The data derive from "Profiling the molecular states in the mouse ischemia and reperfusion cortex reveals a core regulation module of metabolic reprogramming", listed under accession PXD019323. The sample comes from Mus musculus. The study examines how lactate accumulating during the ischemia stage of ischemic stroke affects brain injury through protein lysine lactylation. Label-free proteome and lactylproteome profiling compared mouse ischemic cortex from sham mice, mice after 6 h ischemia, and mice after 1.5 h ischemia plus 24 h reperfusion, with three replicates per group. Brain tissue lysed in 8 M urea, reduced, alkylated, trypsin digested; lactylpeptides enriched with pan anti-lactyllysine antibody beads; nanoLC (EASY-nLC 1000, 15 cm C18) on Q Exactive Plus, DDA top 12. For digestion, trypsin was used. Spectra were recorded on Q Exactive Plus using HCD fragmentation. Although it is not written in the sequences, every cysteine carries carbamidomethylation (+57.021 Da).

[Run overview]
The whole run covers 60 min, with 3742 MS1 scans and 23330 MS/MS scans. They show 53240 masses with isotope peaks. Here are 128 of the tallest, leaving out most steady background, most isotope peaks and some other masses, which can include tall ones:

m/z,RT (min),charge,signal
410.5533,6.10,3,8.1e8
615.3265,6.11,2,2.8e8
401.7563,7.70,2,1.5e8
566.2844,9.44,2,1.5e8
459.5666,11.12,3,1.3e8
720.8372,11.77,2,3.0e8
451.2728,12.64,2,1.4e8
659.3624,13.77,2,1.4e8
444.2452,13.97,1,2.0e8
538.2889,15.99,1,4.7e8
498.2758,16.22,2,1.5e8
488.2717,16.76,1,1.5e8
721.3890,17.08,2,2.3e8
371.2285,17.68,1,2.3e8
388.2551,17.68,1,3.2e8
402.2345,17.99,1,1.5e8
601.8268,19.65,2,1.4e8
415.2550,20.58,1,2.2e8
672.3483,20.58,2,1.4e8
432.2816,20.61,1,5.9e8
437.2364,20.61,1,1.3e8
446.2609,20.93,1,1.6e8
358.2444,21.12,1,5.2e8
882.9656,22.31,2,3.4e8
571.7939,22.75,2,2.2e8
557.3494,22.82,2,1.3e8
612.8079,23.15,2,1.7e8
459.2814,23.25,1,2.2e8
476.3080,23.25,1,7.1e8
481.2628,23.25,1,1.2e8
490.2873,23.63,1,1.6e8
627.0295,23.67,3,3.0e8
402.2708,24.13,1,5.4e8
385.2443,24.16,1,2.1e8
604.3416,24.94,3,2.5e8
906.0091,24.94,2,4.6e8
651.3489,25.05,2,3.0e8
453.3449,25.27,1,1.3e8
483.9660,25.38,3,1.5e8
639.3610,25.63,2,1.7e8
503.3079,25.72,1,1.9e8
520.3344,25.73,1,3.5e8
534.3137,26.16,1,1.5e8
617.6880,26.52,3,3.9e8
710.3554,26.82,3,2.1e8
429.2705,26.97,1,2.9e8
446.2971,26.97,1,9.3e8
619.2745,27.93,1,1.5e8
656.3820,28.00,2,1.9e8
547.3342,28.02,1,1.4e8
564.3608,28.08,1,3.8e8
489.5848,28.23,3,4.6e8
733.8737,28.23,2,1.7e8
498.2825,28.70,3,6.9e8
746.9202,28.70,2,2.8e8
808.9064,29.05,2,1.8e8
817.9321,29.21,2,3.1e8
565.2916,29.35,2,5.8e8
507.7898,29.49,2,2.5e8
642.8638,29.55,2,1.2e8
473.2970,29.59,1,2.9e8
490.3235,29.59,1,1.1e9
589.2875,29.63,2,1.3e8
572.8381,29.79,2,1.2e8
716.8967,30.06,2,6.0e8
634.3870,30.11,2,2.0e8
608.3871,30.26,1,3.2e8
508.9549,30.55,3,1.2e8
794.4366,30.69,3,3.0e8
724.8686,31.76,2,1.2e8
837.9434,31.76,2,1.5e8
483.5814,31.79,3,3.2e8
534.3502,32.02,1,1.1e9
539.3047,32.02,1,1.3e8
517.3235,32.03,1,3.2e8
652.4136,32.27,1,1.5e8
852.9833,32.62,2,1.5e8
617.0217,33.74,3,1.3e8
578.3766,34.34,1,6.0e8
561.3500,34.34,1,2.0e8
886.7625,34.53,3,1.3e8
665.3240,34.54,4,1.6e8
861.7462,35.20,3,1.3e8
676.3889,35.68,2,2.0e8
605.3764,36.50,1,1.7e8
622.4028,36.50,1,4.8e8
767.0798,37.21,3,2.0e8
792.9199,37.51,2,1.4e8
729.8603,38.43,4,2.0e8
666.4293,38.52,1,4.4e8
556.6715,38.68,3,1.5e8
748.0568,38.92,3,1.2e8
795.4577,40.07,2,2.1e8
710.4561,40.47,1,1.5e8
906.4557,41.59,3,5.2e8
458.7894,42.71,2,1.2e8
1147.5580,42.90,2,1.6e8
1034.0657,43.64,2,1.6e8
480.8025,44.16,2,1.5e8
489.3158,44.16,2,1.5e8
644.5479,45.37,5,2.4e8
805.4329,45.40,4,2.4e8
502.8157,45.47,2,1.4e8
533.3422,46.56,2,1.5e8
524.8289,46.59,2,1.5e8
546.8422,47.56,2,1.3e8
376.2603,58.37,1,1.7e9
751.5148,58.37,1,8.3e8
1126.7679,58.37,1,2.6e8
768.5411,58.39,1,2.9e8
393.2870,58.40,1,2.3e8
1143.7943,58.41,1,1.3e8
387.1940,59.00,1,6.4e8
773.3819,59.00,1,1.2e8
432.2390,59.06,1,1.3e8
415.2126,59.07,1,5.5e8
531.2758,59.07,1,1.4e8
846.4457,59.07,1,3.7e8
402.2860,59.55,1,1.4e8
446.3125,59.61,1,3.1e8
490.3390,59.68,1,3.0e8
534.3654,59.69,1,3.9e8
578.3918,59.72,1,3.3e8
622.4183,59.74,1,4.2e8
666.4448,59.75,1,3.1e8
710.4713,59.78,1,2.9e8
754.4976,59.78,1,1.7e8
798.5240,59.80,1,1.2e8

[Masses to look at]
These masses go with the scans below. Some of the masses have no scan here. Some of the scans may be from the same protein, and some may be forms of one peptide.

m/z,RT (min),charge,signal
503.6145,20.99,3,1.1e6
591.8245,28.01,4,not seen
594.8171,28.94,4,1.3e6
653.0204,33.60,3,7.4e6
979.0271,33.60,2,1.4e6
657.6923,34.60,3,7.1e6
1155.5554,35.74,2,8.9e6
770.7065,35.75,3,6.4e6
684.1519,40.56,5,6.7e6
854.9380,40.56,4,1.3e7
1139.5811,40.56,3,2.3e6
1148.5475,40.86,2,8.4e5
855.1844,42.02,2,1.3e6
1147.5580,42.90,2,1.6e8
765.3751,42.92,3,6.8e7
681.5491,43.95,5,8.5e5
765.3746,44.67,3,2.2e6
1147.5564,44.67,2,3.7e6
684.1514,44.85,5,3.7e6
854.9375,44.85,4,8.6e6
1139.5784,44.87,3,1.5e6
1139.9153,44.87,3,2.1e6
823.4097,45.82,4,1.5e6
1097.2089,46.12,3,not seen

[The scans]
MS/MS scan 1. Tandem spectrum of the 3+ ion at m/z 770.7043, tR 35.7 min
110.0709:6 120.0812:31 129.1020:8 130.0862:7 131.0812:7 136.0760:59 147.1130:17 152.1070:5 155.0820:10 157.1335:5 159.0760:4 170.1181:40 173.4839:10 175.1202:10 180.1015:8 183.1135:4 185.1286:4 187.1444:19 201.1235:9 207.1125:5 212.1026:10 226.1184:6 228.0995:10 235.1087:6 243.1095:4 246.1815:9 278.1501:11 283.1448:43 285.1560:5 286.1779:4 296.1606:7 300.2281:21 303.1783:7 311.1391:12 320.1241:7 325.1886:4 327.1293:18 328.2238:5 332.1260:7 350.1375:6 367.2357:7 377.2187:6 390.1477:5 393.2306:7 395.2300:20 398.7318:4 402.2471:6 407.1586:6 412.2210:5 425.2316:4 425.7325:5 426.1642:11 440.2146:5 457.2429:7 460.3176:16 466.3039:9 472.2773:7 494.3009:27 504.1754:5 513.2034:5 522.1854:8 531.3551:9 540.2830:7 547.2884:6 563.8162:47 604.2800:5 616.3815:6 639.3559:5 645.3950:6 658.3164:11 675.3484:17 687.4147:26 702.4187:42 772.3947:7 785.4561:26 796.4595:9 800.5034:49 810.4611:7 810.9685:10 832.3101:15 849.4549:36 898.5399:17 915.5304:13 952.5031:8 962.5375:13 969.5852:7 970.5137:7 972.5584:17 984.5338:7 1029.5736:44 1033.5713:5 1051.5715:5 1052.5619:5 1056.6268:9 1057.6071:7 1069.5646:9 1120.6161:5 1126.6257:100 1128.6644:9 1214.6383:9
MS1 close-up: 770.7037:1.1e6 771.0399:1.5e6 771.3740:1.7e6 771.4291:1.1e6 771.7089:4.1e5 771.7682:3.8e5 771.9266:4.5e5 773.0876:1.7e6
Match: YFDSFGDLSSASAIM[Oxidation]GNAK[hydroxyisobutyryl]VK, 0.90
Source protein: Beta-globin (Hbb-bs, A8DUK4)
Assigned peaks:
y(1)	147.1130
y(2)	246.1815
y(3)	460.3176
y(4)	531.3551
y(5)	645.3950
y(6)	702.4187
y(7)	849.4549
y(7)^2	425.2316
y(8)	962.5375
y(9)	1033.5713
y(10)	1120.6161
b(2)	311.1391
b(3)	426.1642
b(4)	513.2034
b(7)	832.3101
y(1)-H2O	129.1020
y(1)-NH3	130.0862
y(7)-CH4SO	785.4561
y(7)-CH4SO^2	393.2306
y(8)-CH4SO	898.5399
a(2)	283.1448
int(GNA)	243.1095
int(FGD)	320.1241
int(FDS-H2O)	332.1260
int(FDS)	350.1375
int(M[Oxidation]GNA)	390.1477
int(DSFG)	407.1586
int(GNAK[hydroxyisobutyryl])	457.2429
immonium F	120.0812
immonium Y	136.0760
y(7)^2 M+1	425.7325

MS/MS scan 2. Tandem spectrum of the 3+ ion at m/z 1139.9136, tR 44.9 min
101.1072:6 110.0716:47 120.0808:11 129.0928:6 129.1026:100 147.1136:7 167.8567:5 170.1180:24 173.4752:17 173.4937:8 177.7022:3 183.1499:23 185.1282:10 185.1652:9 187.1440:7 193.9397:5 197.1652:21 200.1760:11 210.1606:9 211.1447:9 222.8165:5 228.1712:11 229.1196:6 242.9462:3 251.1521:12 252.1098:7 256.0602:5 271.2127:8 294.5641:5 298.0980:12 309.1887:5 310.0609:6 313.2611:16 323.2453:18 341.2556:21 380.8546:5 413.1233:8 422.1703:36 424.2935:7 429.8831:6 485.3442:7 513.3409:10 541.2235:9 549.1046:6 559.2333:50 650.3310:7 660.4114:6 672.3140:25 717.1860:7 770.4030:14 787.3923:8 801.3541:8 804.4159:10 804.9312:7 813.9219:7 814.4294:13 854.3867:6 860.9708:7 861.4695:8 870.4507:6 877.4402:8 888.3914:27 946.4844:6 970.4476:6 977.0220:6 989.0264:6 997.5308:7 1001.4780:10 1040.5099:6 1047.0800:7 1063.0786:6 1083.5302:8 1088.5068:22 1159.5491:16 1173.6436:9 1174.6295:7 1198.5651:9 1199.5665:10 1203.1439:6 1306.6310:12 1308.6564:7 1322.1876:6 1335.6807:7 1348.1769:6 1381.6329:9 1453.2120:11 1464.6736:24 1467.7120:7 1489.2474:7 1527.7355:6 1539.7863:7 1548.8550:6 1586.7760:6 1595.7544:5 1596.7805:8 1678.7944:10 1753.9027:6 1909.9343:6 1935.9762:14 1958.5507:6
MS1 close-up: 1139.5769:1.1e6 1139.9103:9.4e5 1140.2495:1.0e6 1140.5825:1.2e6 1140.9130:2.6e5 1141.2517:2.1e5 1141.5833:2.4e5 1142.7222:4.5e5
Match: KVITAFNDGLN[Deamidated]HLDSLK[hydroxyisobutyryl]GTFASLSELHCDK, 0.60; or KVITAFN[Deamidated]DGLNHLDSLK[hydroxyisobutyryl]GTFASLSELHCDK, 0.25; or none of these, 0.15
Source protein: Beta-globin (Hbb-bs, A8DUK4)
Assigned peaks (top candidate):
y(1)	147.1136
y(3)	422.1703
y(4)	559.2333
y(5)	672.3140
y(6)	801.3541
y(7)	888.3914
y(8)	1001.4780
y(9)	1088.5068
y(10)	1159.5491
y(11)	1306.6310
y(13)	1464.6736
y(14)	1678.7944
y(25)^2	1453.2120
y(28)^2	1595.7544
b(2)	228.1712
b(3)	341.2556
b(5)	513.3409
b(6)	660.4114
b(9)	946.4844
b(11)	1174.6295
b(14)	1539.7863
b(14)^2	770.4030
b(15)^2	813.9219
b(16)^2	870.4507
y(1)-H2O	129.1026
y(4)-H2O	541.2235
y(28)-H2O^2	1586.7760
b(2)-H2O	210.1606
b(2)-NH3	211.1447
b(3)-H2O	323.2453
b(4)-H2O	424.2935
b(18)-NH3^2	997.5308
a(1)	101.1072
a(2)	200.1760
a(3)	313.2611
a(5)	485.3442
int(LN[Deamidated])	229.1196
int(HL)	251.1521
int(HC)	298.0980
int(HCD)	413.1233
immonium H	110.0716
immonium F	120.0808
b(15)^2 M+1	814.4294

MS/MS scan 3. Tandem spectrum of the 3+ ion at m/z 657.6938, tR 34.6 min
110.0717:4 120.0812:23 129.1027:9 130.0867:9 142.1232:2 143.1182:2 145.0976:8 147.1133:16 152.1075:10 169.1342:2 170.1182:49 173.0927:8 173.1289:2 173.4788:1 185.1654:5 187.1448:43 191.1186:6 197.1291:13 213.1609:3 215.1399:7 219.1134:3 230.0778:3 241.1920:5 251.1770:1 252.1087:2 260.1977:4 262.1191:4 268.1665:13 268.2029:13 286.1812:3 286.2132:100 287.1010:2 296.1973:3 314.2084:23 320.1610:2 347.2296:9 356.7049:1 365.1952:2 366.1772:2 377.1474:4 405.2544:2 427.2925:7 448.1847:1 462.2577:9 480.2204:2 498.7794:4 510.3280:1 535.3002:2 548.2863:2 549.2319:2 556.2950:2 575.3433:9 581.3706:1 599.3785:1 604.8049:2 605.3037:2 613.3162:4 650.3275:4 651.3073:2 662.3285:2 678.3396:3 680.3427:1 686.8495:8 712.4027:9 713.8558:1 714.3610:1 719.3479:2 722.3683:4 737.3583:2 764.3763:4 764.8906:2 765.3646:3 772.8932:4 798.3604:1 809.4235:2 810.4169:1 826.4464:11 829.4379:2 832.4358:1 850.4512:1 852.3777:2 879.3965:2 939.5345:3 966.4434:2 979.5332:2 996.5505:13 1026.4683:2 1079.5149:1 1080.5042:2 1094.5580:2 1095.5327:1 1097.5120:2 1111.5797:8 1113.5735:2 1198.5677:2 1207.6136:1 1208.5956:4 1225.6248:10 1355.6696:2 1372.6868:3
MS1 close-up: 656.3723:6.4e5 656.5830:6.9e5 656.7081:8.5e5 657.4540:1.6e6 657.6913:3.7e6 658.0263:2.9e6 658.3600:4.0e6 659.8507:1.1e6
Match: K[hydroxyisobutyryl]VITAFNDGLNHLDSLK, 0.90
Source protein: Beta-globin (Hbb-bs, A8DUK4)
Assigned peaks:
y(1)	147.1133
y(2)	260.1977
y(3)	347.2296
y(4)	462.2577
y(5)	575.3433
y(6)	712.4027
y(6)^2	356.7049
y(7)	826.4464
y(8)	939.5345
y(9)	996.5505
y(9)^2	498.7794
y(10)	1111.5797
y(10)^2	556.2950
y(11)	1225.6248
y(11)^2	613.3162
y(12)	1372.6868
y(12)^2	686.8495
y(13)^2	722.3683
y(14)^2	772.8932
y(15)^2	829.4379
b(2)	314.2084
b(3)	427.2925
b(5)	599.3785
y(1)-H2O	129.1027
y(1)-NH3	130.0867
y(7)-NH3	809.4235
y(9)-NH3	979.5332
y(10)-NH3	1094.5580
y(11)-H2O	1207.6136
y(11)-NH3	1208.5956
y(11)-NH3^2	604.8049
y(12)-NH3	1355.6696
y(12)-NH3^2	678.3396
y(13)-NH3^2	713.8558
y(14)-NH3^2	764.3763
b(2)-H2O	296.1973
b(4)-H2O	510.3280
b(5)-H2O	581.3706
a(1)	187.1448
a(2)	286.2132
int(TA-CO)	145.0976
int(TA)	173.0927
int(VI-CO)	185.1654
int(AF-CO)	191.1186
int(IT-H2O)	197.1291
int(VI)	213.1609
int(IT)	215.1399
int(AF)	219.1134
int(ND)	230.0778
int(NH)	252.1087
int(FN)	262.1191
int(NDG)	287.1010
int(TAF)	320.1610
int(LNH)	365.1952
int(HLD)	366.1772
int(FND)	377.1474
int(AFND)	448.1847
int(NHLD)	480.2204
immonium H	110.0717
immonium F	120.0812
y(11)-NH3^2 M+1	605.3037
y(13)-NH3^2 M+1	714.3610

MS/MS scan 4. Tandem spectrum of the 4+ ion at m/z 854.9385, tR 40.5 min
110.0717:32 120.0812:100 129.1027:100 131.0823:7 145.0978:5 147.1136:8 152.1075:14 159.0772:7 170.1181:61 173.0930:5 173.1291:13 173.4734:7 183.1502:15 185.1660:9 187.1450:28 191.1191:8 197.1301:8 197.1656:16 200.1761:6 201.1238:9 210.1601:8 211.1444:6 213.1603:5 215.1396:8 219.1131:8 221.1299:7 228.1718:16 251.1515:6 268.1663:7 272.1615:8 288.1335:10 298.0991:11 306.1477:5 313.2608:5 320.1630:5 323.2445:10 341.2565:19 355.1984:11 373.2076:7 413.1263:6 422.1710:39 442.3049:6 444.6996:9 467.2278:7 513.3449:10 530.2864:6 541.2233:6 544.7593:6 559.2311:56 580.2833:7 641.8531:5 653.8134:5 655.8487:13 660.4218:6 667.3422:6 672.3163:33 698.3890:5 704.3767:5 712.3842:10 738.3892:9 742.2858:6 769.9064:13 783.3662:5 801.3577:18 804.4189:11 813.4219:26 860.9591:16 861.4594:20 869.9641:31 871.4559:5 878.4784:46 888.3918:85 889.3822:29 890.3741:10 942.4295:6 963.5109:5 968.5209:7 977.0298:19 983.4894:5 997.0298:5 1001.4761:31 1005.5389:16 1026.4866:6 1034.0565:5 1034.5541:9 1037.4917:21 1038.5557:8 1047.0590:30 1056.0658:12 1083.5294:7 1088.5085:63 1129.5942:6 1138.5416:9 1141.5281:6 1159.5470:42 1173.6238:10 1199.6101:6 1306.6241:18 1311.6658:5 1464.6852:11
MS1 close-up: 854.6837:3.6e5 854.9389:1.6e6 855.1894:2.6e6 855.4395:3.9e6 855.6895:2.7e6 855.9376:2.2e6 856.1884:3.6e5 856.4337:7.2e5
Match: KVITAFNDGLNHLDSLK[hydroxyisobutyryl]GTFASLSELHCDK, 0.90
Source protein: Beta-globin (Hbb-bs, A8DUK4)
Assigned peaks:
y(1)	147.1136
y(3)	422.1710
y(4)	559.2311
y(5)	672.3163
y(6)	801.3577
y(7)	888.3918
y(7)^2	444.6996
y(8)	1001.4761
y(9)	1088.5085
y(9)^2	544.7593
y(10)	1159.5470
y(11)	1306.6241
y(11)^2	653.8134
y(13)	1464.6852
b(2)	228.1718
b(3)	341.2565
b(4)	442.3049
b(5)	513.3449
b(11)	1173.6238
b(12)^2	655.8487
b(13)^2	712.3842
b(14)^2	769.9064
b(15)^2	813.4219
b(16)^2	869.9641
b(17)^2	977.0298
b(18)^2	1005.5389
b(19)^2	1056.0658
b(19)^3	704.3767
b(20)^2	1129.5942
y(1)-H2O	129.1027
y(4)-H2O	541.2233
y(10)-H2O	1141.5281
b(2)-H2O	210.1601
b(2)-NH3	211.1444
b(3)-H2O	323.2445
b(15)-H2O^2	804.4189
b(16)-H2O^2	860.9591
b(17)-NH3^2	968.5209
b(18)-NH3^2	997.0298
b(19)-H2O^2	1047.0590
a(2)	200.1761
a(3)	313.2608
int(GT-CO)	131.0823
int(TA-CO)	145.0978
int(GT)	159.0772
int(TA)	173.0930
int(SL-CO)	173.1291
int(VI-CO)	185.1660
int(IT-CO)	187.1450
int(AF-CO)	191.1191
int(IT-H2O)	197.1301
int(SL)	201.1238
int(VI)	213.1603
int(IT)	215.1396
int(AF)	219.1131
int(HL)	251.1515
int(K[hydroxyisobutyryl]G)	272.1615
int(GTF-H2O)	288.1335
int(HC)	298.0991
int(GTF)	306.1477
int(TAF)	320.1630
int(K[hydroxyisobutyryl]GT-H2O)	355.1984
int(K[hydroxyisobutyryl]GT)	373.2076
int(HCD)	413.1263
int(SELH)	467.2278
int(DSLK[hydroxyisobutyryl])	530.2864
immonium H	110.0717
immonium F	120.0812
b(16)-H2O^2 M+1	861.4594

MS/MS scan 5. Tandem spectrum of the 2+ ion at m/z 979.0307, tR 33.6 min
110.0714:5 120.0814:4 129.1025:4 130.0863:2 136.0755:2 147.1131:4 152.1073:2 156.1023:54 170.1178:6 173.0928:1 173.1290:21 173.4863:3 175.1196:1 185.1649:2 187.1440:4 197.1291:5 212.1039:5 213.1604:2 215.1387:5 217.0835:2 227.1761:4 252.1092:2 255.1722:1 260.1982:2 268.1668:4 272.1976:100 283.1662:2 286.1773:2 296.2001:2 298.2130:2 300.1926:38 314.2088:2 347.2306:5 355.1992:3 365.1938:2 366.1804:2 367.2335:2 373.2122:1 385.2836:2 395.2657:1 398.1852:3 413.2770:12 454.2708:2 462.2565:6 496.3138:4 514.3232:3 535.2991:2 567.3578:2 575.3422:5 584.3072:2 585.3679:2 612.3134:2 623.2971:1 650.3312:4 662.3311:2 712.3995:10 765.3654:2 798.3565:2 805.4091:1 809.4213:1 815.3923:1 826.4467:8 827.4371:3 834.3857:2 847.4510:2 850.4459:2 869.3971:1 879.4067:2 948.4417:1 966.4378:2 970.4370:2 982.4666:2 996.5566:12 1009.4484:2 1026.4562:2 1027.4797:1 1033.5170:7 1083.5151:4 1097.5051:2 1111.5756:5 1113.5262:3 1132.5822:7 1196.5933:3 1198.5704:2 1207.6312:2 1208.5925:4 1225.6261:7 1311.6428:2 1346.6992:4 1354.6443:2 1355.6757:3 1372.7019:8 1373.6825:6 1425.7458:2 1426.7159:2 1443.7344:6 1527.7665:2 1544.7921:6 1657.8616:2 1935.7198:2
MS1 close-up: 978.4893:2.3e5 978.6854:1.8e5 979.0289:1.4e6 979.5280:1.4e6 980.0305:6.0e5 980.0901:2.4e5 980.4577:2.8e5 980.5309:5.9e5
Compared with scan 3, the neutral mass is about 14.01 Da lighter. Recurring here: scan 3's y(4), y(5), y(6), y(7), y(9), y(10), y(11) and y(12). Shifted by that mass: scan 3's b(2) to 300.1926, b(3) to 413.2770, b(5) to 585.3679.
Match: K[Lactyl]VITAFNDGLNHLDSLK, 0.90
Source protein: Beta-globin (Hbb-bs, A8DUK4)
Assigned peaks:
y(1)	147.1131
y(2)	260.1982
y(3)	347.2306
y(4)	462.2565
y(5)	575.3422
y(6)	712.3995
y(7)	826.4467
y(9)	996.5566
y(10)	1111.5756
y(11)	1225.6261
y(12)	1372.7019
y(13)	1443.7344
y(14)	1544.7921
y(15)	1657.8616
b(2)	300.1926
b(3)	413.2770
b(4)	514.3232
b(5)	585.3679
y(1)-H2O	129.1025
y(1)-NH3	130.0863
y(7)-NH3	809.4213
y(11)-NH3	1208.5925
y(12)-NH3	1355.6757
y(13)-NH3	1426.7159
y(14)-NH3	1527.7665
b(2)-NH3	283.1662
b(3)-H2O	395.2657
b(4)-H2O	496.3138
b(5)-H2O	567.3578
a(1)	173.1290
a(2)	272.1976
a(3)	385.2836
int(TA)	173.0928
int(VI-CO)	185.1649
int(IT-CO)	187.1440
int(IT-H2O)	197.1291
int(VI)	213.1604
int(IT)	215.1387
int(NH)	252.1092
int(ITA-H2O)	268.1668
int(ITA)	286.1773
int(VIT-H2O)	296.2001
int(VIT)	314.2088
int(LNH)	365.1938
int(HLD)	366.1804
immonium H	110.0714
immonium F	120.0814

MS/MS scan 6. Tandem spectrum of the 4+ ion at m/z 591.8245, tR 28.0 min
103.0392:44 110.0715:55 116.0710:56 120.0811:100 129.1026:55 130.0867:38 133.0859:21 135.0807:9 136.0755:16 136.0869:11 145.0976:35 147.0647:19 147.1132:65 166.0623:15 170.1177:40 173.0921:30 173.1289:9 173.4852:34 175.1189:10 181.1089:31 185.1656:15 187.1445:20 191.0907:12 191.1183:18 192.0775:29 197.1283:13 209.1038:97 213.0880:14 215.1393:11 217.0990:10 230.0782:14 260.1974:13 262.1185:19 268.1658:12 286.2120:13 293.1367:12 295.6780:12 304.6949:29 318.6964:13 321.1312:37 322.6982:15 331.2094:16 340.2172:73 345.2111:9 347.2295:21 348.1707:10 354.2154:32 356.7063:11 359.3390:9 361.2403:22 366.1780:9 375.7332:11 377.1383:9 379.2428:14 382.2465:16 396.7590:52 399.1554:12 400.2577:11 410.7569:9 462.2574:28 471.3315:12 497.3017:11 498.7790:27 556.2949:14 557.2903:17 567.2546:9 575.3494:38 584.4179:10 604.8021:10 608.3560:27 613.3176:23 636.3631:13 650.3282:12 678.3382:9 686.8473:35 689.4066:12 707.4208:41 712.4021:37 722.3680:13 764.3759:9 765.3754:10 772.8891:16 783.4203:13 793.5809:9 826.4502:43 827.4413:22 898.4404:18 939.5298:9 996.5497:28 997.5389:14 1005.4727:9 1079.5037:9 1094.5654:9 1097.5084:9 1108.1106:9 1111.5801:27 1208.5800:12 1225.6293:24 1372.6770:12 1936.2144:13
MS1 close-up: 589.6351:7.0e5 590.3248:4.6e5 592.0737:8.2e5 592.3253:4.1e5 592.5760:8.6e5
Match: AHGK[hydroxyisobutyryl]KVITAFNDGLNHLDSLK, 0.50; or AHGKK[hydroxyisobutyryl]VITAFNDGLNHLDSLK, 0.40
Too few site-determining ions to place the modification firmly.
Source protein: Beta-globin (Hbb-bs, A8DUK4)
Assigned peaks (top candidate):
y(1)	147.1132
y(2)	260.1974
y(3)	347.2295
y(4)	462.2574
y(5)	575.3494
y(6)	712.4021
y(6)^2	356.7063
y(7)	826.4502
y(8)	939.5298
y(9)	996.5497
y(9)^2	498.7790
y(10)	1111.5801
y(10)^2	556.2949
y(11)	1225.6293
y(11)^2	613.3176
y(12)	1372.6770
y(12)^2	686.8473
y(13)^2	722.3680
y(14)^2	772.8891
b(2)	209.1038
b(5)	608.3560
b(6)	707.4208
b(6)^2	354.2154
b(7)^2	410.7569
y(1)-H2O	129.1026
y(1)-NH3	130.0867
y(10)-NH3	1094.5654
y(11)-NH3	1208.5800
y(11)-NH3^2	604.8021
y(12)-NH3^2	678.3382
y(14)-NH3^2	764.3759
b(2)-H2O	191.0907
b(5)-H2O^2	295.6780
b(6)-H2O	689.4066
b(6)-H2O^2	345.2111
a(2)	181.1089
int(TA-CO)	145.0976
int(TA)	173.0921
int(IT-CO)	187.1445
int(IT-H2O)	197.1283
int(IT)	215.1393
int(ND)	230.0782
int(FN)	262.1185
int(HLD)	366.1780
int(GK[hydroxyisobutyryl]K)	400.2577
immonium H	110.0715
immonium F	120.0811

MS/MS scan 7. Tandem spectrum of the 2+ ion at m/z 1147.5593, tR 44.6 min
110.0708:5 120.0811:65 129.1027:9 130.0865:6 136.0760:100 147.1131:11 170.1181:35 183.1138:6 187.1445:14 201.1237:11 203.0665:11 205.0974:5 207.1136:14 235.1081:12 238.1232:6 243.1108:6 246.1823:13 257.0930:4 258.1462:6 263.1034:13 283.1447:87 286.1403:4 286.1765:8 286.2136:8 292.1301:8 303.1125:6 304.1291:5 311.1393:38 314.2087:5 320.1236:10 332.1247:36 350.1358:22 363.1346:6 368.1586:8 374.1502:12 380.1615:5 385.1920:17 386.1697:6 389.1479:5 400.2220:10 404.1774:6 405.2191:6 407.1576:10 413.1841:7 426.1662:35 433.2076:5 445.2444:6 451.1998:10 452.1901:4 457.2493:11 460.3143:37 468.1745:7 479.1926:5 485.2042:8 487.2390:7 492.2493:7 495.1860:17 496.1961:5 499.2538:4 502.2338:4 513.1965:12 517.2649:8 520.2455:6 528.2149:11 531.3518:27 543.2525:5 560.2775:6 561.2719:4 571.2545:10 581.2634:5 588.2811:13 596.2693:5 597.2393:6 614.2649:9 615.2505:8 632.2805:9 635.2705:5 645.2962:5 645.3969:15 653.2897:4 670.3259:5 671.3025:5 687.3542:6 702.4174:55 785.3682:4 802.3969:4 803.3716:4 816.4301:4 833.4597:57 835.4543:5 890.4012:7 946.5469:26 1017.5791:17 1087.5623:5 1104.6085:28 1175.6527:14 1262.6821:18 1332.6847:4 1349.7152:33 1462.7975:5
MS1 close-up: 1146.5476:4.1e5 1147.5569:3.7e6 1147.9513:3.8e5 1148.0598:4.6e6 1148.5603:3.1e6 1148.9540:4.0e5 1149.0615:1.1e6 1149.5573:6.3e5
Compared with scan 1, the neutral mass is about 15.99 Da lighter. Recurring here: that scan's b(3), b(4), y(1), y(2), y(3), y(4), y(5) and y(6). Shifted by that mass: scan 1's y(7) to 833.4597, y(8) to 946.5469, y(9) to 1017.5791, y(10) to 1104.6085.
Match: YFDSFGDLSSASAIMGNAK[hydroxyisobutyryl]VK, 0.90
Source protein: Beta-globin (Hbb-bs, A8DUK4)
Assigned peaks:
y(1)	147.1131
y(2)	246.1823
y(3)	460.3143
y(4)	531.3518
y(5)	645.3969
y(6)	702.4174
y(7)	833.4597
y(8)	946.5469
y(9)	1017.5791
y(10)	1104.6085
y(11)	1175.6527
y(12)	1262.6821
y(13)	1349.7152
y(14)	1462.7975
b(2)	311.1393
b(3)	426.1662
b(4)	513.1965
y(1)-H2O	129.1027
y(1)-NH3	130.0865
y(7)-NH3	816.4301
y(13)-NH3	1332.6847
b(4)-H2O	495.1860
a(2)	283.1447
a(4)	485.2042
int(LS-H2O)	183.1138
int(LS)	201.1237
int(DS)	203.0665
int(FG)	205.0974
int(SF-CO)	207.1136
int(SF)	235.1081
int(GNA)	243.1108
int(FD)	263.1034
int(GDL)	286.1403
int(AK[hydroxyisobutyryl])	286.1765
int(K[hydroxyisobutyryl]V-CO)	286.2136
int(SFG)	292.1301
int(MGN)	303.1125
int(K[hydroxyisobutyryl]V)	314.2087
int(FGD)	320.1236
int(FDS-H2O)	332.1247
int(FDS)	350.1358
int(MGNA)	374.1502
int(NAK[hydroxyisobutyryl])	400.2220
int(DSFG)	407.1576
int(FGDL)	433.2076
immonium F	120.0811
immonium Y	136.0760

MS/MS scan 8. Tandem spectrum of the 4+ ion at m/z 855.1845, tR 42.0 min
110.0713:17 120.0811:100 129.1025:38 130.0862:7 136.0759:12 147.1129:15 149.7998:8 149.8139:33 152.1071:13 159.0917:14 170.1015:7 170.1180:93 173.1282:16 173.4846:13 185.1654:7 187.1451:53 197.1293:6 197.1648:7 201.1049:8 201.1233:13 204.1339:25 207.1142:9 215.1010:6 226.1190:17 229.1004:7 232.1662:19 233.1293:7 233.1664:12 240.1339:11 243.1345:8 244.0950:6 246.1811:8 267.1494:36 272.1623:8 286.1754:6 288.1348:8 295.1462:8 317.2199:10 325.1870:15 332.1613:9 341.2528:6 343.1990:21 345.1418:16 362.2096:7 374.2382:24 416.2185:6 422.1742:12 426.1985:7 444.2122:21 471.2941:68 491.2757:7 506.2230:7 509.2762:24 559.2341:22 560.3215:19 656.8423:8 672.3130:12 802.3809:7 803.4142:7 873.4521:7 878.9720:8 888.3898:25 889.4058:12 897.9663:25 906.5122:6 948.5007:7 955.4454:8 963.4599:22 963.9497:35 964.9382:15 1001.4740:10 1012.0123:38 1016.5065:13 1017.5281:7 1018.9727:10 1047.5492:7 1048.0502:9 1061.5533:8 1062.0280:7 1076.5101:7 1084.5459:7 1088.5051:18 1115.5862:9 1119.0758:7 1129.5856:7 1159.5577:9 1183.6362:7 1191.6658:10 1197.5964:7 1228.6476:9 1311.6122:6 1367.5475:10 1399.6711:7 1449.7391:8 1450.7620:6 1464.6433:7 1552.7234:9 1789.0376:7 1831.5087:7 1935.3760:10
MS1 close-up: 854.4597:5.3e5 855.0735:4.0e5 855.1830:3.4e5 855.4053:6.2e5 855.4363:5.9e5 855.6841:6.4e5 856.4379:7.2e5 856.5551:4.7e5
Match: K[Lactyl]VITAFNEGLNHLDSLKGTFASLSELHCDK as its M+1 isotope, 0.30; or KVITAFNEGLN[Deamidated]HLDSLK[Lactyl]GTFASLSELHCDK, 0.05; or none of these, 0.65
Source protein: a variant or close relative of Beta-globin (Hbb-bs, A8DUK4), if the peptide is right
Assigned peaks (top candidate):
y(1)	147.1129
y(3)	422.1742
y(4)	559.2341
y(5)	672.3130
y(7)	888.3898
y(8)	1001.4740
y(9)	1088.5051
y(10)	1159.5577
b(20)^2	1129.5856
y(1)-H2O	129.1025
y(1)-NH3	130.0862
b(19)-NH3^2	1047.5492
a(1)	173.1282
immonium H	110.0713
immonium F	120.0811
b(19)-NH3^2 M+1	1048.0502

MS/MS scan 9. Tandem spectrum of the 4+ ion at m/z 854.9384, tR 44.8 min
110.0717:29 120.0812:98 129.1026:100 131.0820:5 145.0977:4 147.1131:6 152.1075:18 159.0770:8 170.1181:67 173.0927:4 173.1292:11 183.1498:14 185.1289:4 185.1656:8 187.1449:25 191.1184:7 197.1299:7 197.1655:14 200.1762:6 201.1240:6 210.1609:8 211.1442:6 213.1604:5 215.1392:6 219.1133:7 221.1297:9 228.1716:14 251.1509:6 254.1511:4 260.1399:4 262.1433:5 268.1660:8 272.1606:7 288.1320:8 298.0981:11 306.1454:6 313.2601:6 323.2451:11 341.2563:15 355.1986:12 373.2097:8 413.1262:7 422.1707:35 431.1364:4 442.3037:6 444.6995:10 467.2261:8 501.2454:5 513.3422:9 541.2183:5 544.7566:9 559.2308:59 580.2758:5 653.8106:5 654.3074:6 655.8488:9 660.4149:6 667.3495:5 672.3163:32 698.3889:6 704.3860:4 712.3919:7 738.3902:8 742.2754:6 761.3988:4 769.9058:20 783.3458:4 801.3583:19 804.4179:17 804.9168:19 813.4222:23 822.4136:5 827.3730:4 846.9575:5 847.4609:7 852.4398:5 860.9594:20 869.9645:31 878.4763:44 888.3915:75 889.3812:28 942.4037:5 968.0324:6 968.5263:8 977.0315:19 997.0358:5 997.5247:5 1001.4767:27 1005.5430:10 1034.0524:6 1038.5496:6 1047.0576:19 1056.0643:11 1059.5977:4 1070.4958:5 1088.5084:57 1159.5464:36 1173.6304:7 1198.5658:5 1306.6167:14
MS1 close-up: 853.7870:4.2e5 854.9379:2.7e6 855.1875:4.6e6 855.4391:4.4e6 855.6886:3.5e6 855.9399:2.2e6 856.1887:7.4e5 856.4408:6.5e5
The same precursor as scan 4, but 4 min later. Shared peaks include scan 4's y(7), y(7)^2, y(8), y(9), y(9)^2, y(10), y(11) and y(11)^2.
Match: KVITAFNDGLNHLDSLK[hydroxyisobutyryl]GTFASLSELHCDK, 0.90
Source protein: Beta-globin (Hbb-bs, A8DUK4)
Assigned peaks:
y(1)	147.1131
y(2)	262.1433
y(3)	422.1707
y(4)	559.2308
y(5)	672.3163
y(6)	801.3583
y(7)	888.3915
y(7)^2	444.6995
y(8)	1001.4767
y(8)^2	501.2454
y(9)	1088.5084
y(9)^2	544.7566
y(10)	1159.5464
y(10)^2	580.2758
y(11)	1306.6167
y(11)^2	653.8106
b(2)	228.1716
b(3)	341.2563
b(4)	442.3037
b(5)	513.3422
b(6)	660.4149
b(10)	1059.5977
b(11)	1173.6304
b(12)^2	655.8488
b(13)^2	712.3919
b(14)^2	769.9058
b(15)^2	813.4222
b(16)^2	869.9645
b(17)^2	977.0315
b(18)^2	1005.5430
b(19)^2	1056.0643
b(19)^3	704.3860
y(1)-H2O	129.1026
y(4)-H2O	541.2183
y(5)-H2O	654.3074
y(6)-H2O	783.3458
y(9)-H2O	1070.4958
b(2)-H2O	210.1609
b(2)-NH3	211.1442
b(3)-H2O	323.2451
b(14)-NH3^2	761.3988
b(15)-H2O^2	804.4179
b(16)-H2O^2	860.9594
b(17)-H2O^2	968.0324
b(18)-NH3^2	997.0358
b(19)-H2O^2	1047.0576
a(2)	200.1762
a(3)	313.2601
int(GT-CO)	131.0820
int(TA-CO)	145.0977
int(GT)	159.0770
int(TA)	173.0927
int(SL-CO)	173.1292
int(VI-CO)	185.1656
int(IT-CO)	187.1449
int(AF-CO)	191.1184
int(IT-H2O)	197.1299
int(SL)	201.1240
int(VI)	213.1604
int(IT)	215.1392
int(AF)	219.1133
int(HL)	251.1509
int(K[hydroxyisobutyryl]G)	272.1606
int(HC)	298.0981
int(GTF)	306.1454
int(K[hydroxyisobutyryl]GT-H2O)	355.1986
int(K[hydroxyisobutyryl]GT)	373.2097
int(HCD)	413.1262
int(SELH)	467.2261
immonium H	110.0717
immonium F	120.0812
b(15)-H2O^2 M+1	804.9168
b(17)-H2O^2 M+1	968.5263

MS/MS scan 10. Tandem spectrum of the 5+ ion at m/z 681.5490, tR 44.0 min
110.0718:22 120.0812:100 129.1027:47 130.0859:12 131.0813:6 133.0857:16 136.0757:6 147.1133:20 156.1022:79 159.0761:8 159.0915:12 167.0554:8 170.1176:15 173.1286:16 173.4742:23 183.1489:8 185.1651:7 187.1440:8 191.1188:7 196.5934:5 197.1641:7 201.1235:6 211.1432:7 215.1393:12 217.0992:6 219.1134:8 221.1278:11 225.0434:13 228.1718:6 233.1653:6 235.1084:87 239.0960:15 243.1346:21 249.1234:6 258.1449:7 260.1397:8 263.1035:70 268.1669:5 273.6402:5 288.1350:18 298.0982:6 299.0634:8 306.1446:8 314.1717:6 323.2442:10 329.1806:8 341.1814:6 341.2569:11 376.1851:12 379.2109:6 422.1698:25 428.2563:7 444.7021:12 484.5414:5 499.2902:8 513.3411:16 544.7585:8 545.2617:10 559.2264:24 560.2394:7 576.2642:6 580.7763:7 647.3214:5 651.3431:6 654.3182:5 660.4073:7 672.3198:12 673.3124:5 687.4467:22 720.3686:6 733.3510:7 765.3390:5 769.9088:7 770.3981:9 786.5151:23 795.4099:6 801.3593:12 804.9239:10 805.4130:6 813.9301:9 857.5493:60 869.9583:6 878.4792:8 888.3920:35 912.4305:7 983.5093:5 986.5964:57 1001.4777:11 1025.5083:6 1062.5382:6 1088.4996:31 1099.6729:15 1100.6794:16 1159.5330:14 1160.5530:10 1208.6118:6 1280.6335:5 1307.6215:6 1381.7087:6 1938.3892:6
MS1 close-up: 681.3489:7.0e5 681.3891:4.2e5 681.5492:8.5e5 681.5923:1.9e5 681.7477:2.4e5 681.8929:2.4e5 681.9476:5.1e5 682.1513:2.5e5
Match: KVITAFNDGLNHLDSLK[Lactyl]GTFASLSELHCDK as its M+1 isotope, 0.90
Source protein: Beta-globin (Hbb-bs, A8DUK4)
Assigned peaks:
y(1)	147.1133
y(3)	422.1698
y(4)	559.2264
y(5)	672.3198
y(6)	801.3593
y(7)	888.3920
y(7)^2	444.7021
y(8)	1001.4777
y(9)	1088.4996
y(9)^2	544.7585
y(10)	1159.5330
b(2)	228.1718
b(3)	341.2569
b(5)	513.3411
b(6)	660.4073
b(14)^2	769.9088
b(16)^2	869.9583
y(1)-H2O	129.1027
y(1)-NH3	130.0859
b(2)-NH3	211.1432
b(3)-H2O	323.2442
b(7)-NH3^2	379.2109
b(12)-NH3^2	647.3214
int(GTF-H2O)	288.1350
int(GTF)	306.1446
immonium H	110.0718
immonium F	120.0812
y(9)^2 M+1	545.2617

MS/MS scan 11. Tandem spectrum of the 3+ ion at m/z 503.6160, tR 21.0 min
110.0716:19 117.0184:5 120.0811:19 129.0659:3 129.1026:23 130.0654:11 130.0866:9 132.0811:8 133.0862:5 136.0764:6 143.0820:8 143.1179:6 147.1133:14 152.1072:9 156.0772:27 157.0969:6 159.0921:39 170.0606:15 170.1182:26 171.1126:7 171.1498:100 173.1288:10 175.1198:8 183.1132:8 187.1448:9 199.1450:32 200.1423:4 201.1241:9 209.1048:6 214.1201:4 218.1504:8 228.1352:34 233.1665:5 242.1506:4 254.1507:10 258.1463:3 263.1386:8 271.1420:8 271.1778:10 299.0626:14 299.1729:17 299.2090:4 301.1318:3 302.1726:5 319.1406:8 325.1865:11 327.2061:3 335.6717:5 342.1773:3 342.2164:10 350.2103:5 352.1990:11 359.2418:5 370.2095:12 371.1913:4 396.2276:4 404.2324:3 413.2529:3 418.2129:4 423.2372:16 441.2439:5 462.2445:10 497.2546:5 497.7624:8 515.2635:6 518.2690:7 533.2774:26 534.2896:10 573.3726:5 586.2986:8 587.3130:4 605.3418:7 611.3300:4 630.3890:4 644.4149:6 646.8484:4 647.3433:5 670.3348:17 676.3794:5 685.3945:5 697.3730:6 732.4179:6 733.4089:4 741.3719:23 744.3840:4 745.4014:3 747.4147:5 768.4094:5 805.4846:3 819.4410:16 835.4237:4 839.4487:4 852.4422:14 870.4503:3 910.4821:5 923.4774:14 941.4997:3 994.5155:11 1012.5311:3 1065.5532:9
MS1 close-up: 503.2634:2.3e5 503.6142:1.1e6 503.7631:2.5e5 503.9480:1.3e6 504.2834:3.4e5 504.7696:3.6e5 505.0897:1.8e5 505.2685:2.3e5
Match: VVAGVATALGHK[hydroxyisobutyryl]YH, 0.90
Source protein: a variant or close relative of Beta-globin (Hbb-bs, A8DUK4)
Assigned peaks:
y(1)	156.0772
y(2)	319.1406
y(3)	533.2774
y(4)	670.3348
y(4)^2	335.6717
y(8)	1012.5311
b(2)	199.1450
b(4)	327.2061
y(2)-H2O	301.1318
y(3)-H2O	515.2635
y(8)-H2O	994.5155
y(8)-H2O^2	497.7624
y(9)-H2O	1065.5532
y(11)-H2O^2	611.3300
y(12)-H2O^2	646.8484
y(12)-NH3^2	647.3433
a(2)	171.1498
a(4)	299.2090
int(VAG)	228.1352
int(ALG)	242.1506
int(AGVA)	299.1729
immonium H	110.0716
immonium Y	136.0764

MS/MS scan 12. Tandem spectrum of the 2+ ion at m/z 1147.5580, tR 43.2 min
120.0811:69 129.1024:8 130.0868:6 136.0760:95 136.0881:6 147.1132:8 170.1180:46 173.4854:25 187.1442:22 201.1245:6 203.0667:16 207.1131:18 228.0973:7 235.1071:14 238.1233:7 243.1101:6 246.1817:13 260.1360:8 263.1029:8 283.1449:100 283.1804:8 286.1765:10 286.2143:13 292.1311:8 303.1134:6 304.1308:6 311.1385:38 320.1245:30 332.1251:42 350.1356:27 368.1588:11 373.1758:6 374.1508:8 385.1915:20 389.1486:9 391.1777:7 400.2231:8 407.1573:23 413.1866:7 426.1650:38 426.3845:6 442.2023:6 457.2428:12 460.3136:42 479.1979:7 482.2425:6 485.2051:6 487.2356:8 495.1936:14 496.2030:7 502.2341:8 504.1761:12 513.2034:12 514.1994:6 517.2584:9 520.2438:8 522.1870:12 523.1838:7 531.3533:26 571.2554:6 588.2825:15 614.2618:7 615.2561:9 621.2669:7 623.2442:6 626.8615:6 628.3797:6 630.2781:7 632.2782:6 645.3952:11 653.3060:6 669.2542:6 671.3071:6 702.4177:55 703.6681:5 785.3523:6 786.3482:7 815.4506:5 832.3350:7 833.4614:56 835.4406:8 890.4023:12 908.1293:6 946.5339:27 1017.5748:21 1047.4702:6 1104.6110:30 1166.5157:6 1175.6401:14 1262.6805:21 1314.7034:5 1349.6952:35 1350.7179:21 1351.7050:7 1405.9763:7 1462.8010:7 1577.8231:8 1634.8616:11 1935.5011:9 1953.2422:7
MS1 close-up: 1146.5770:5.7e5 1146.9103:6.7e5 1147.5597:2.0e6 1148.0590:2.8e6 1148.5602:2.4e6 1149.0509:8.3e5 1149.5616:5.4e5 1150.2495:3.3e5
The same precursor as scan 7. The peaks in common include that scan's y(7), y(8), y(9), y(10), y(11), y(12), y(13) and y(14).
Match: YFDSFGDLSSASAIMGNAK[hydroxyisobutyryl]VK, 0.90
Source protein: Beta-globin (Hbb-bs, A8DUK4)
Assigned peaks:
y(1)	147.1132
y(2)	246.1817
y(3)	460.3136
y(4)	531.3533
y(5)	645.3952
y(6)	702.4177
y(7)	833.4614
y(8)	946.5339
y(9)	1017.5748
y(10)	1104.6110
y(11)	1175.6401
y(12)	1262.6805
y(13)	1349.6952
y(14)	1462.8010
y(15)	1577.8231
y(16)	1634.8616
b(2)	311.1385
b(3)	426.1650
b(4)	513.2034
y(1)-H2O	129.1024
y(1)-NH3	130.0868
b(4)-H2O	495.1936
a(2)	283.1449
a(4)	485.2051
int(LS)	201.1245
int(DS)	203.0667
int(SF-CO)	207.1131
int(SF)	235.1071
int(GNA)	243.1101
int(FD)	263.1029
int(AK[hydroxyisobutyryl])	286.1765
int(SFG)	292.1311
int(MGN)	303.1134
int(FGD)	320.1245
int(FDS-H2O)	332.1251
int(FDS)	350.1356
int(GDLS)	373.1758
int(MGNA)	374.1508
int(NAK[hydroxyisobutyryl])	400.2231
int(DSFG)	407.1573
int(GNAK[hydroxyisobutyryl])	457.2428
immonium F	120.0811
immonium Y	136.0760

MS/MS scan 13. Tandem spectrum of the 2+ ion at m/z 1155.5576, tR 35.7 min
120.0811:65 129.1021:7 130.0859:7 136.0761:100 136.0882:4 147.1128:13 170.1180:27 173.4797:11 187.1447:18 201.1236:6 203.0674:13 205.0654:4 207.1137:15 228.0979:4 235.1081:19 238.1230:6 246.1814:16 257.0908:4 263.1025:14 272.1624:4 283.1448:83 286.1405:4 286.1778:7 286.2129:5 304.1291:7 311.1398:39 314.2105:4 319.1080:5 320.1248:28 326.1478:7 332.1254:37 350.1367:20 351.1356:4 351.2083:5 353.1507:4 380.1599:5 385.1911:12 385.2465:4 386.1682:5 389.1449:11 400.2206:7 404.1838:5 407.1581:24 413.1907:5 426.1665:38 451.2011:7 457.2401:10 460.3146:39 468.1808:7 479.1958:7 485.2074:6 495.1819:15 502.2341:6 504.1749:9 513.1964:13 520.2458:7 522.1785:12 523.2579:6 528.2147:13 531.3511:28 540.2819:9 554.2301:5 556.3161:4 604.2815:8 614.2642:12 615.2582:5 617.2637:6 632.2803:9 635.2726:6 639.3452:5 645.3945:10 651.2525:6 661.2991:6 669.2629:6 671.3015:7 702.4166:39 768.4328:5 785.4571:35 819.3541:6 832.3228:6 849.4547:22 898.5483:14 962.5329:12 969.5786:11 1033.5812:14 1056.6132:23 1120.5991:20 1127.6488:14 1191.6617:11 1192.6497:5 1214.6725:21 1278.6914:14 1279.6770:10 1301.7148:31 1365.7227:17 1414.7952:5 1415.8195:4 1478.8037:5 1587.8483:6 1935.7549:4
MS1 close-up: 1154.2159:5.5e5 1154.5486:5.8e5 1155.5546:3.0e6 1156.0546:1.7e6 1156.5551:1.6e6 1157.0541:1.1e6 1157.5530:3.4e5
The same neutral mass as scan 1, in a different charge state and at about the same time. The peaks in common include scan 1's y(3), y(4), y(5), y(6), y(7), y(8), y(9) and y(10).
Match: YFDSFGDLSSASAIM[Oxidation]GNAK[hydroxyisobutyryl]VK, 0.90
Source protein: Beta-globin (Hbb-bs, A8DUK4)
Assigned peaks:
y(1)	147.1128
y(2)	246.1814
y(3)	460.3146
y(4)	531.3511
y(5)	645.3945
y(6)	702.4166
y(7)	849.4547
y(8)	962.5329
y(9)	1033.5812
y(10)	1120.5991
y(11)	1191.6617
y(12)	1278.6914
y(13)	1365.7227
y(14)	1478.8037
b(2)	311.1398
b(3)	426.1665
b(4)	513.1964
b(7)	832.3228
y(1)-H2O	129.1021
y(1)-NH3	130.0859
y(7)-CH4SO	785.4571
y(9)-CH4SO	969.5786
y(10)-CH4SO	1056.6132
y(11)-CH4SO	1127.6488
y(12)-CH4SO	1214.6725
y(13)-CH4SO	1301.7148
y(14)-CH4SO	1414.7952
b(4)-H2O	495.1819
a(2)	283.1448
a(4)	485.2074
int(LS)	201.1236
int(DS)	203.0674
int(M[Oxidation]G)	205.0654
int(SF-CO)	207.1137
int(SF)	235.1081
int(FD)	263.1025
int(SAI)	272.1624
int(GDL)	286.1405
int(AK[hydroxyisobutyryl])	286.1778
int(K[hydroxyisobutyryl]V-CO)	286.2129
int(K[hydroxyisobutyryl]V)	314.2105
int(M[Oxidation]GN)	319.1080
int(FGD)	320.1248
int(FDS-H2O)	332.1254
int(FDS)	350.1367
int(AK[hydroxyisobutyryl]V)	385.2465
int(NAK[hydroxyisobutyryl])	400.2206
int(DSFG)	407.1581
int(GNAK[hydroxyisobutyryl])	457.2401
immonium F	120.0811
immonium Y	136.0761

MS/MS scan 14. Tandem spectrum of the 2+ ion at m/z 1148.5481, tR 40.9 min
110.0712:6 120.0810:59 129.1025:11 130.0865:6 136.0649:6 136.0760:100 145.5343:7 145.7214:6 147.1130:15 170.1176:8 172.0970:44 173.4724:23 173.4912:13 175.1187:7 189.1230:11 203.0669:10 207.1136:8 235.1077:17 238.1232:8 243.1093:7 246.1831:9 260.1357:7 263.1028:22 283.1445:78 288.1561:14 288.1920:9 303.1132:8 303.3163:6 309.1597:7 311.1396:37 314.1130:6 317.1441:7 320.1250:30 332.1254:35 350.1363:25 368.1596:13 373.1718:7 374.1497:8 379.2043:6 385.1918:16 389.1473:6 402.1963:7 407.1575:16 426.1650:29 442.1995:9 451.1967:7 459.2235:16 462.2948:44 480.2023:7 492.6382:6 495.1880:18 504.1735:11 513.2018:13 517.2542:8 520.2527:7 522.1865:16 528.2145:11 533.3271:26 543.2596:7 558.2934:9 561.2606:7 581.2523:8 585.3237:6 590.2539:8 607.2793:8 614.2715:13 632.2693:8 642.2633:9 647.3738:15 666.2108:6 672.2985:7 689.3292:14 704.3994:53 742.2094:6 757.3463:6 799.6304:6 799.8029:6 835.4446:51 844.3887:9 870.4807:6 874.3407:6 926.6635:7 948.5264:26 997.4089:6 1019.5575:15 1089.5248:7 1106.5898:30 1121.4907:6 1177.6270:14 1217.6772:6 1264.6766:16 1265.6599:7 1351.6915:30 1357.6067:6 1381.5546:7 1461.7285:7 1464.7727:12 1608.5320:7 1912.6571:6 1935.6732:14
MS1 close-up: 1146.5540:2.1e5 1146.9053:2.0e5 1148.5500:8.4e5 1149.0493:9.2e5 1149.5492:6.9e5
Relative to scan 1, the neutral mass is about 14.01 Da lighter. The peaks in common include that scan's b(2), b(3), b(4), y(1) and y(2). Shifted by that mass: that scan's y(7) to 835.4446, y(8) to 948.5264, y(9) to 1019.5575, y(10) to 1106.5898.
Match: YFDSFGDLSSASAIM[Oxidation]GNAK[Lactyl]VK, 0.85; or none of these, 0.15
Source protein: Beta-globin (Hbb-bs, A8DUK4)
Assigned peaks:
y(1)	147.1130
y(2)	246.1831
y(7)	835.4446
y(8)	948.5264
y(9)	1019.5575
y(10)	1106.5898
y(11)	1177.6270
y(12)	1264.6766
y(13)	1351.6915
y(14)	1464.7727
b(2)	311.1396
b(3)	426.1650
b(4)	513.2018
y(1)-H2O	129.1025
y(1)-NH3	130.0865
b(4)-H2O	495.1880
b(5)-H2O	642.2633
a(2)	283.1445
int(GNA)	243.1093
int(LSS)	288.1561
int(SASA)	317.1441
int(FGD)	320.1250
int(FDS-H2O)	332.1254
int(FDS)	350.1363
int(GDLS)	373.1718
int(DSFG)	407.1575
immonium F	120.0810
immonium Y	136.0760

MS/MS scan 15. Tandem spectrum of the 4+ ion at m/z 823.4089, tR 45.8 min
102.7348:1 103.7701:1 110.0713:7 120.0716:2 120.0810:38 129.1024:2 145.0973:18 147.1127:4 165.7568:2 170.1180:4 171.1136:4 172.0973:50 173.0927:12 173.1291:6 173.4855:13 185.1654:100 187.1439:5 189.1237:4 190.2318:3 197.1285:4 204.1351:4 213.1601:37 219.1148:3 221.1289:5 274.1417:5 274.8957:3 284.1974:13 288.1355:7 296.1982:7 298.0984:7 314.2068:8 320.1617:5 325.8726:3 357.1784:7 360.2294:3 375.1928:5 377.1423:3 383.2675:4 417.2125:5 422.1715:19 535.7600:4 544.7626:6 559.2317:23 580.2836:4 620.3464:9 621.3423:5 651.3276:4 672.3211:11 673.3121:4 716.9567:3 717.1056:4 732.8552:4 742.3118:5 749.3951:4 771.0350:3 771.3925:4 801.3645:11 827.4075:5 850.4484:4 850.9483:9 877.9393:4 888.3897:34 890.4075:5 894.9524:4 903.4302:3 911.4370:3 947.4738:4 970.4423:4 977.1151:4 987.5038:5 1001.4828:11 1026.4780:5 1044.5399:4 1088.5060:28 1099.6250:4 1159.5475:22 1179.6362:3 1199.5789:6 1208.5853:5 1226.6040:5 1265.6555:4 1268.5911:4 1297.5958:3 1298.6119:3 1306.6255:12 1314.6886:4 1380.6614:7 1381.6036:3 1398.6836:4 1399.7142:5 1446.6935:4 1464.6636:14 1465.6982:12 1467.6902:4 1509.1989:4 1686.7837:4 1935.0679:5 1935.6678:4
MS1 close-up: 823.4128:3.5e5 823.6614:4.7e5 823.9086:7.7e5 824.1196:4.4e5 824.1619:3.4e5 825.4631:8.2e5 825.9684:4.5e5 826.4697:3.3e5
Match: VITAFN[Deamidated]EGLNHLDSLK[Lactyl]GTFASLSELHCDK as its M+1 isotope, 0.25; or VITAFNEGLN[Deamidated]HLDSLK[Lactyl]GTFASLSELHCDK as its M+1 isotope, 0.15; or none of these, 0.60
Source protein: a variant or close relative of Beta-globin (Hbb-bs, A8DUK4), if the peptide is right
Assigned peaks (top candidate):
y(1)	147.1127
y(3)	422.1715
y(4)	559.2317
y(5)	672.3211
y(6)	801.3645
y(7)	888.3897
y(8)	1001.4828
y(9)	1088.5060
y(9)^2	544.7626
y(10)	1159.5475
y(10)^2	580.2836
y(11)	1306.6255
y(13)	1464.6636
y(13)^2	732.8552
y(27)^3	1026.4780
b(2)	213.1601
b(3)	314.2068
y(1)-H2O	129.1024
y(9)-H2O^2	535.7600
y(13)-H2O	1446.6935
b(3)-H2O	296.1982
a(2)	185.1654
int(TA-CO)	145.0973
int(GL)	171.1136
int(TA)	173.0927
int(AF)	219.1148
int(HC)	298.0984
int(TAF)	320.1617
immonium H	110.0713
immonium F	120.0810

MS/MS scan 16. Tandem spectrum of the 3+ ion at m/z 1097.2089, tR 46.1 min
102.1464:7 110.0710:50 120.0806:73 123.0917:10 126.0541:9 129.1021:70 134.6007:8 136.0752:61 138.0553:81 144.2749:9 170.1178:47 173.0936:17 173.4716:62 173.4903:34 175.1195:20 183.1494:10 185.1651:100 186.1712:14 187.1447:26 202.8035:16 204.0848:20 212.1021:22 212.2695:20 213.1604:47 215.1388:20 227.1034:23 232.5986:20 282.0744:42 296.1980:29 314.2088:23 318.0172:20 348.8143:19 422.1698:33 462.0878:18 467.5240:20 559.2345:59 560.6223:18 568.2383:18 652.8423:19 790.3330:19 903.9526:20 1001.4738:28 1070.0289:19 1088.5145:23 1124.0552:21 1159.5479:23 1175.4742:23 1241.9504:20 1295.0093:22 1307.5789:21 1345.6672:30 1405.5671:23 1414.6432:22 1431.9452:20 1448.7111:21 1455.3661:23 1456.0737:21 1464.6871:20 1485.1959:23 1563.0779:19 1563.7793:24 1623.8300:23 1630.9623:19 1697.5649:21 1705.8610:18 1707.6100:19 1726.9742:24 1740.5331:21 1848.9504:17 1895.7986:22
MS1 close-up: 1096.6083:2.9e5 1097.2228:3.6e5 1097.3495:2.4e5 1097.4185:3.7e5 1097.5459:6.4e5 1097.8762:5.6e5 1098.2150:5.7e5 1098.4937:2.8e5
Match: VITAFN[Deamidated]EGLNHLDSLK[Lactyl]GTFASLSELHCDK, 0.20; or VITAFNEGLN[Deamidated]HLDSLK[Lactyl]GTFASLSELHCDK, 0.20; or none of these, 0.60
Source protein: a variant or close relative of Beta-globin (Hbb-bs, A8DUK4), if the peptide is right
Assigned peaks (top candidate):
y(3)	422.1698
y(4)	559.2345
y(8)	1001.4738
y(9)	1088.5145
y(10)	1159.5479
y(13)	1464.6871
b(2)	213.1604
b(3)	314.2088
y(1)-H2O	129.1021
b(3)-H2O	296.1980
a(2)	185.1651
immonium H	110.0710
immonium F	120.0806

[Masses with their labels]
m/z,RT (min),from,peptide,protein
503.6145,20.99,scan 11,VVAGVATALGHK[hydroxyisobutyryl]YH,a variant or close relative of Hbb-bs
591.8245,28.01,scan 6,AHGK[hydroxyisobutyryl]KVITAFNDGLNHLDSLK (site uncertain),Hbb-bs
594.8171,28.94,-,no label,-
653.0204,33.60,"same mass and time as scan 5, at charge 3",K[Lactyl]VITAFNDGLNHLDSLK,Hbb-bs
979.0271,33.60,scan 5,K[Lactyl]VITAFNDGLNHLDSLK,Hbb-bs
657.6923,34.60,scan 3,K[hydroxyisobutyryl]VITAFNDGLNHLDSLK,Hbb-bs
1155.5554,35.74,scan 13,YFDSFGDLSSASAIM[Oxidation]GNAK[hydroxyisobutyryl]VK,Hbb-bs
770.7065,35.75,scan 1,YFDSFGDLSSASAIM[Oxidation]GNAK[hydroxyisobutyryl]VK,Hbb-bs
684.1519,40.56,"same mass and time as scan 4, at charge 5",KVITAFNDGLNHLDSLK[hydroxyisobutyryl]GTFASLSELHCDK,Hbb-bs
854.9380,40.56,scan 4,KVITAFNDGLNHLDSLK[hydroxyisobutyryl]GTFASLSELHCDK,Hbb-bs
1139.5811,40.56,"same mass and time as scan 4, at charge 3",KVITAFNDGLNHLDSLK[hydroxyisobutyryl]GTFASLSELHCDK,Hbb-bs
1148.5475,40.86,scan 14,YFDSFGDLSSASAIM[Oxidation]GNAK[Lactyl]VK,Hbb-bs
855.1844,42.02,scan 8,K[Lactyl]VITAFNEGLNHLDSLKGTFASLSELHCDK as its M+1 isotope (only a guess),"a variant or close relative of Hbb-bs, if the peptide is right"
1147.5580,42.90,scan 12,YFDSFGDLSSASAIMGNAK[hydroxyisobutyryl]VK,Hbb-bs
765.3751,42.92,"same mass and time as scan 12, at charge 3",YFDSFGDLSSASAIMGNAK[hydroxyisobutyryl]VK,Hbb-bs
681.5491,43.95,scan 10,KVITAFNDGLNHLDSLK[Lactyl]GTFASLSELHCDK as its M+1 isotope,Hbb-bs
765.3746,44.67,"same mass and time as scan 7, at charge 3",YFDSFGDLSSASAIMGNAK[hydroxyisobutyryl]VK,Hbb-bs
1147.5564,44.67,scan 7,YFDSFGDLSSASAIMGNAK[hydroxyisobutyryl]VK,Hbb-bs
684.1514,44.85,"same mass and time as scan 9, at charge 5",KVITAFNDGLNHLDSLK[hydroxyisobutyryl]GTFASLSELHCDK,Hbb-bs
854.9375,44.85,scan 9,KVITAFNDGLNHLDSLK[hydroxyisobutyryl]GTFASLSELHCDK,Hbb-bs
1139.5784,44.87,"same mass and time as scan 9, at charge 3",KVITAFNDGLNHLDSLK[hydroxyisobutyryl]GTFASLSELHCDK,Hbb-bs
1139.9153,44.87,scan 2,KVITAFNDGLN[Deamidated]HLDSLK[hydroxyisobutyryl]GTFASLSELHCDK (uncertain),Hbb-bs
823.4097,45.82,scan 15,VITAFN[Deamidated]EGLNHLDSLK[Lactyl]GTFASLSELHCDK as its M+1 isotope (only a guess),"a variant or close relative of Hbb-bs, if the peptide is right"
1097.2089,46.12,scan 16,VITAFN[Deamidated]EGLNHLDSLK[Lactyl]GTFASLSELHCDK (only a guess),"a variant or close relative of Hbb-bs, if the peptide is right"

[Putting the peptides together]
- Scans 1, 2, 3, 4, 5, 6, 7, 9, 10, 11, 12, 13 and 14: 5 peptides of Beta-globin (Hbb-bs, A8DUK4) or of its close relatives. Scans 8, 15 and 16 may belong here too.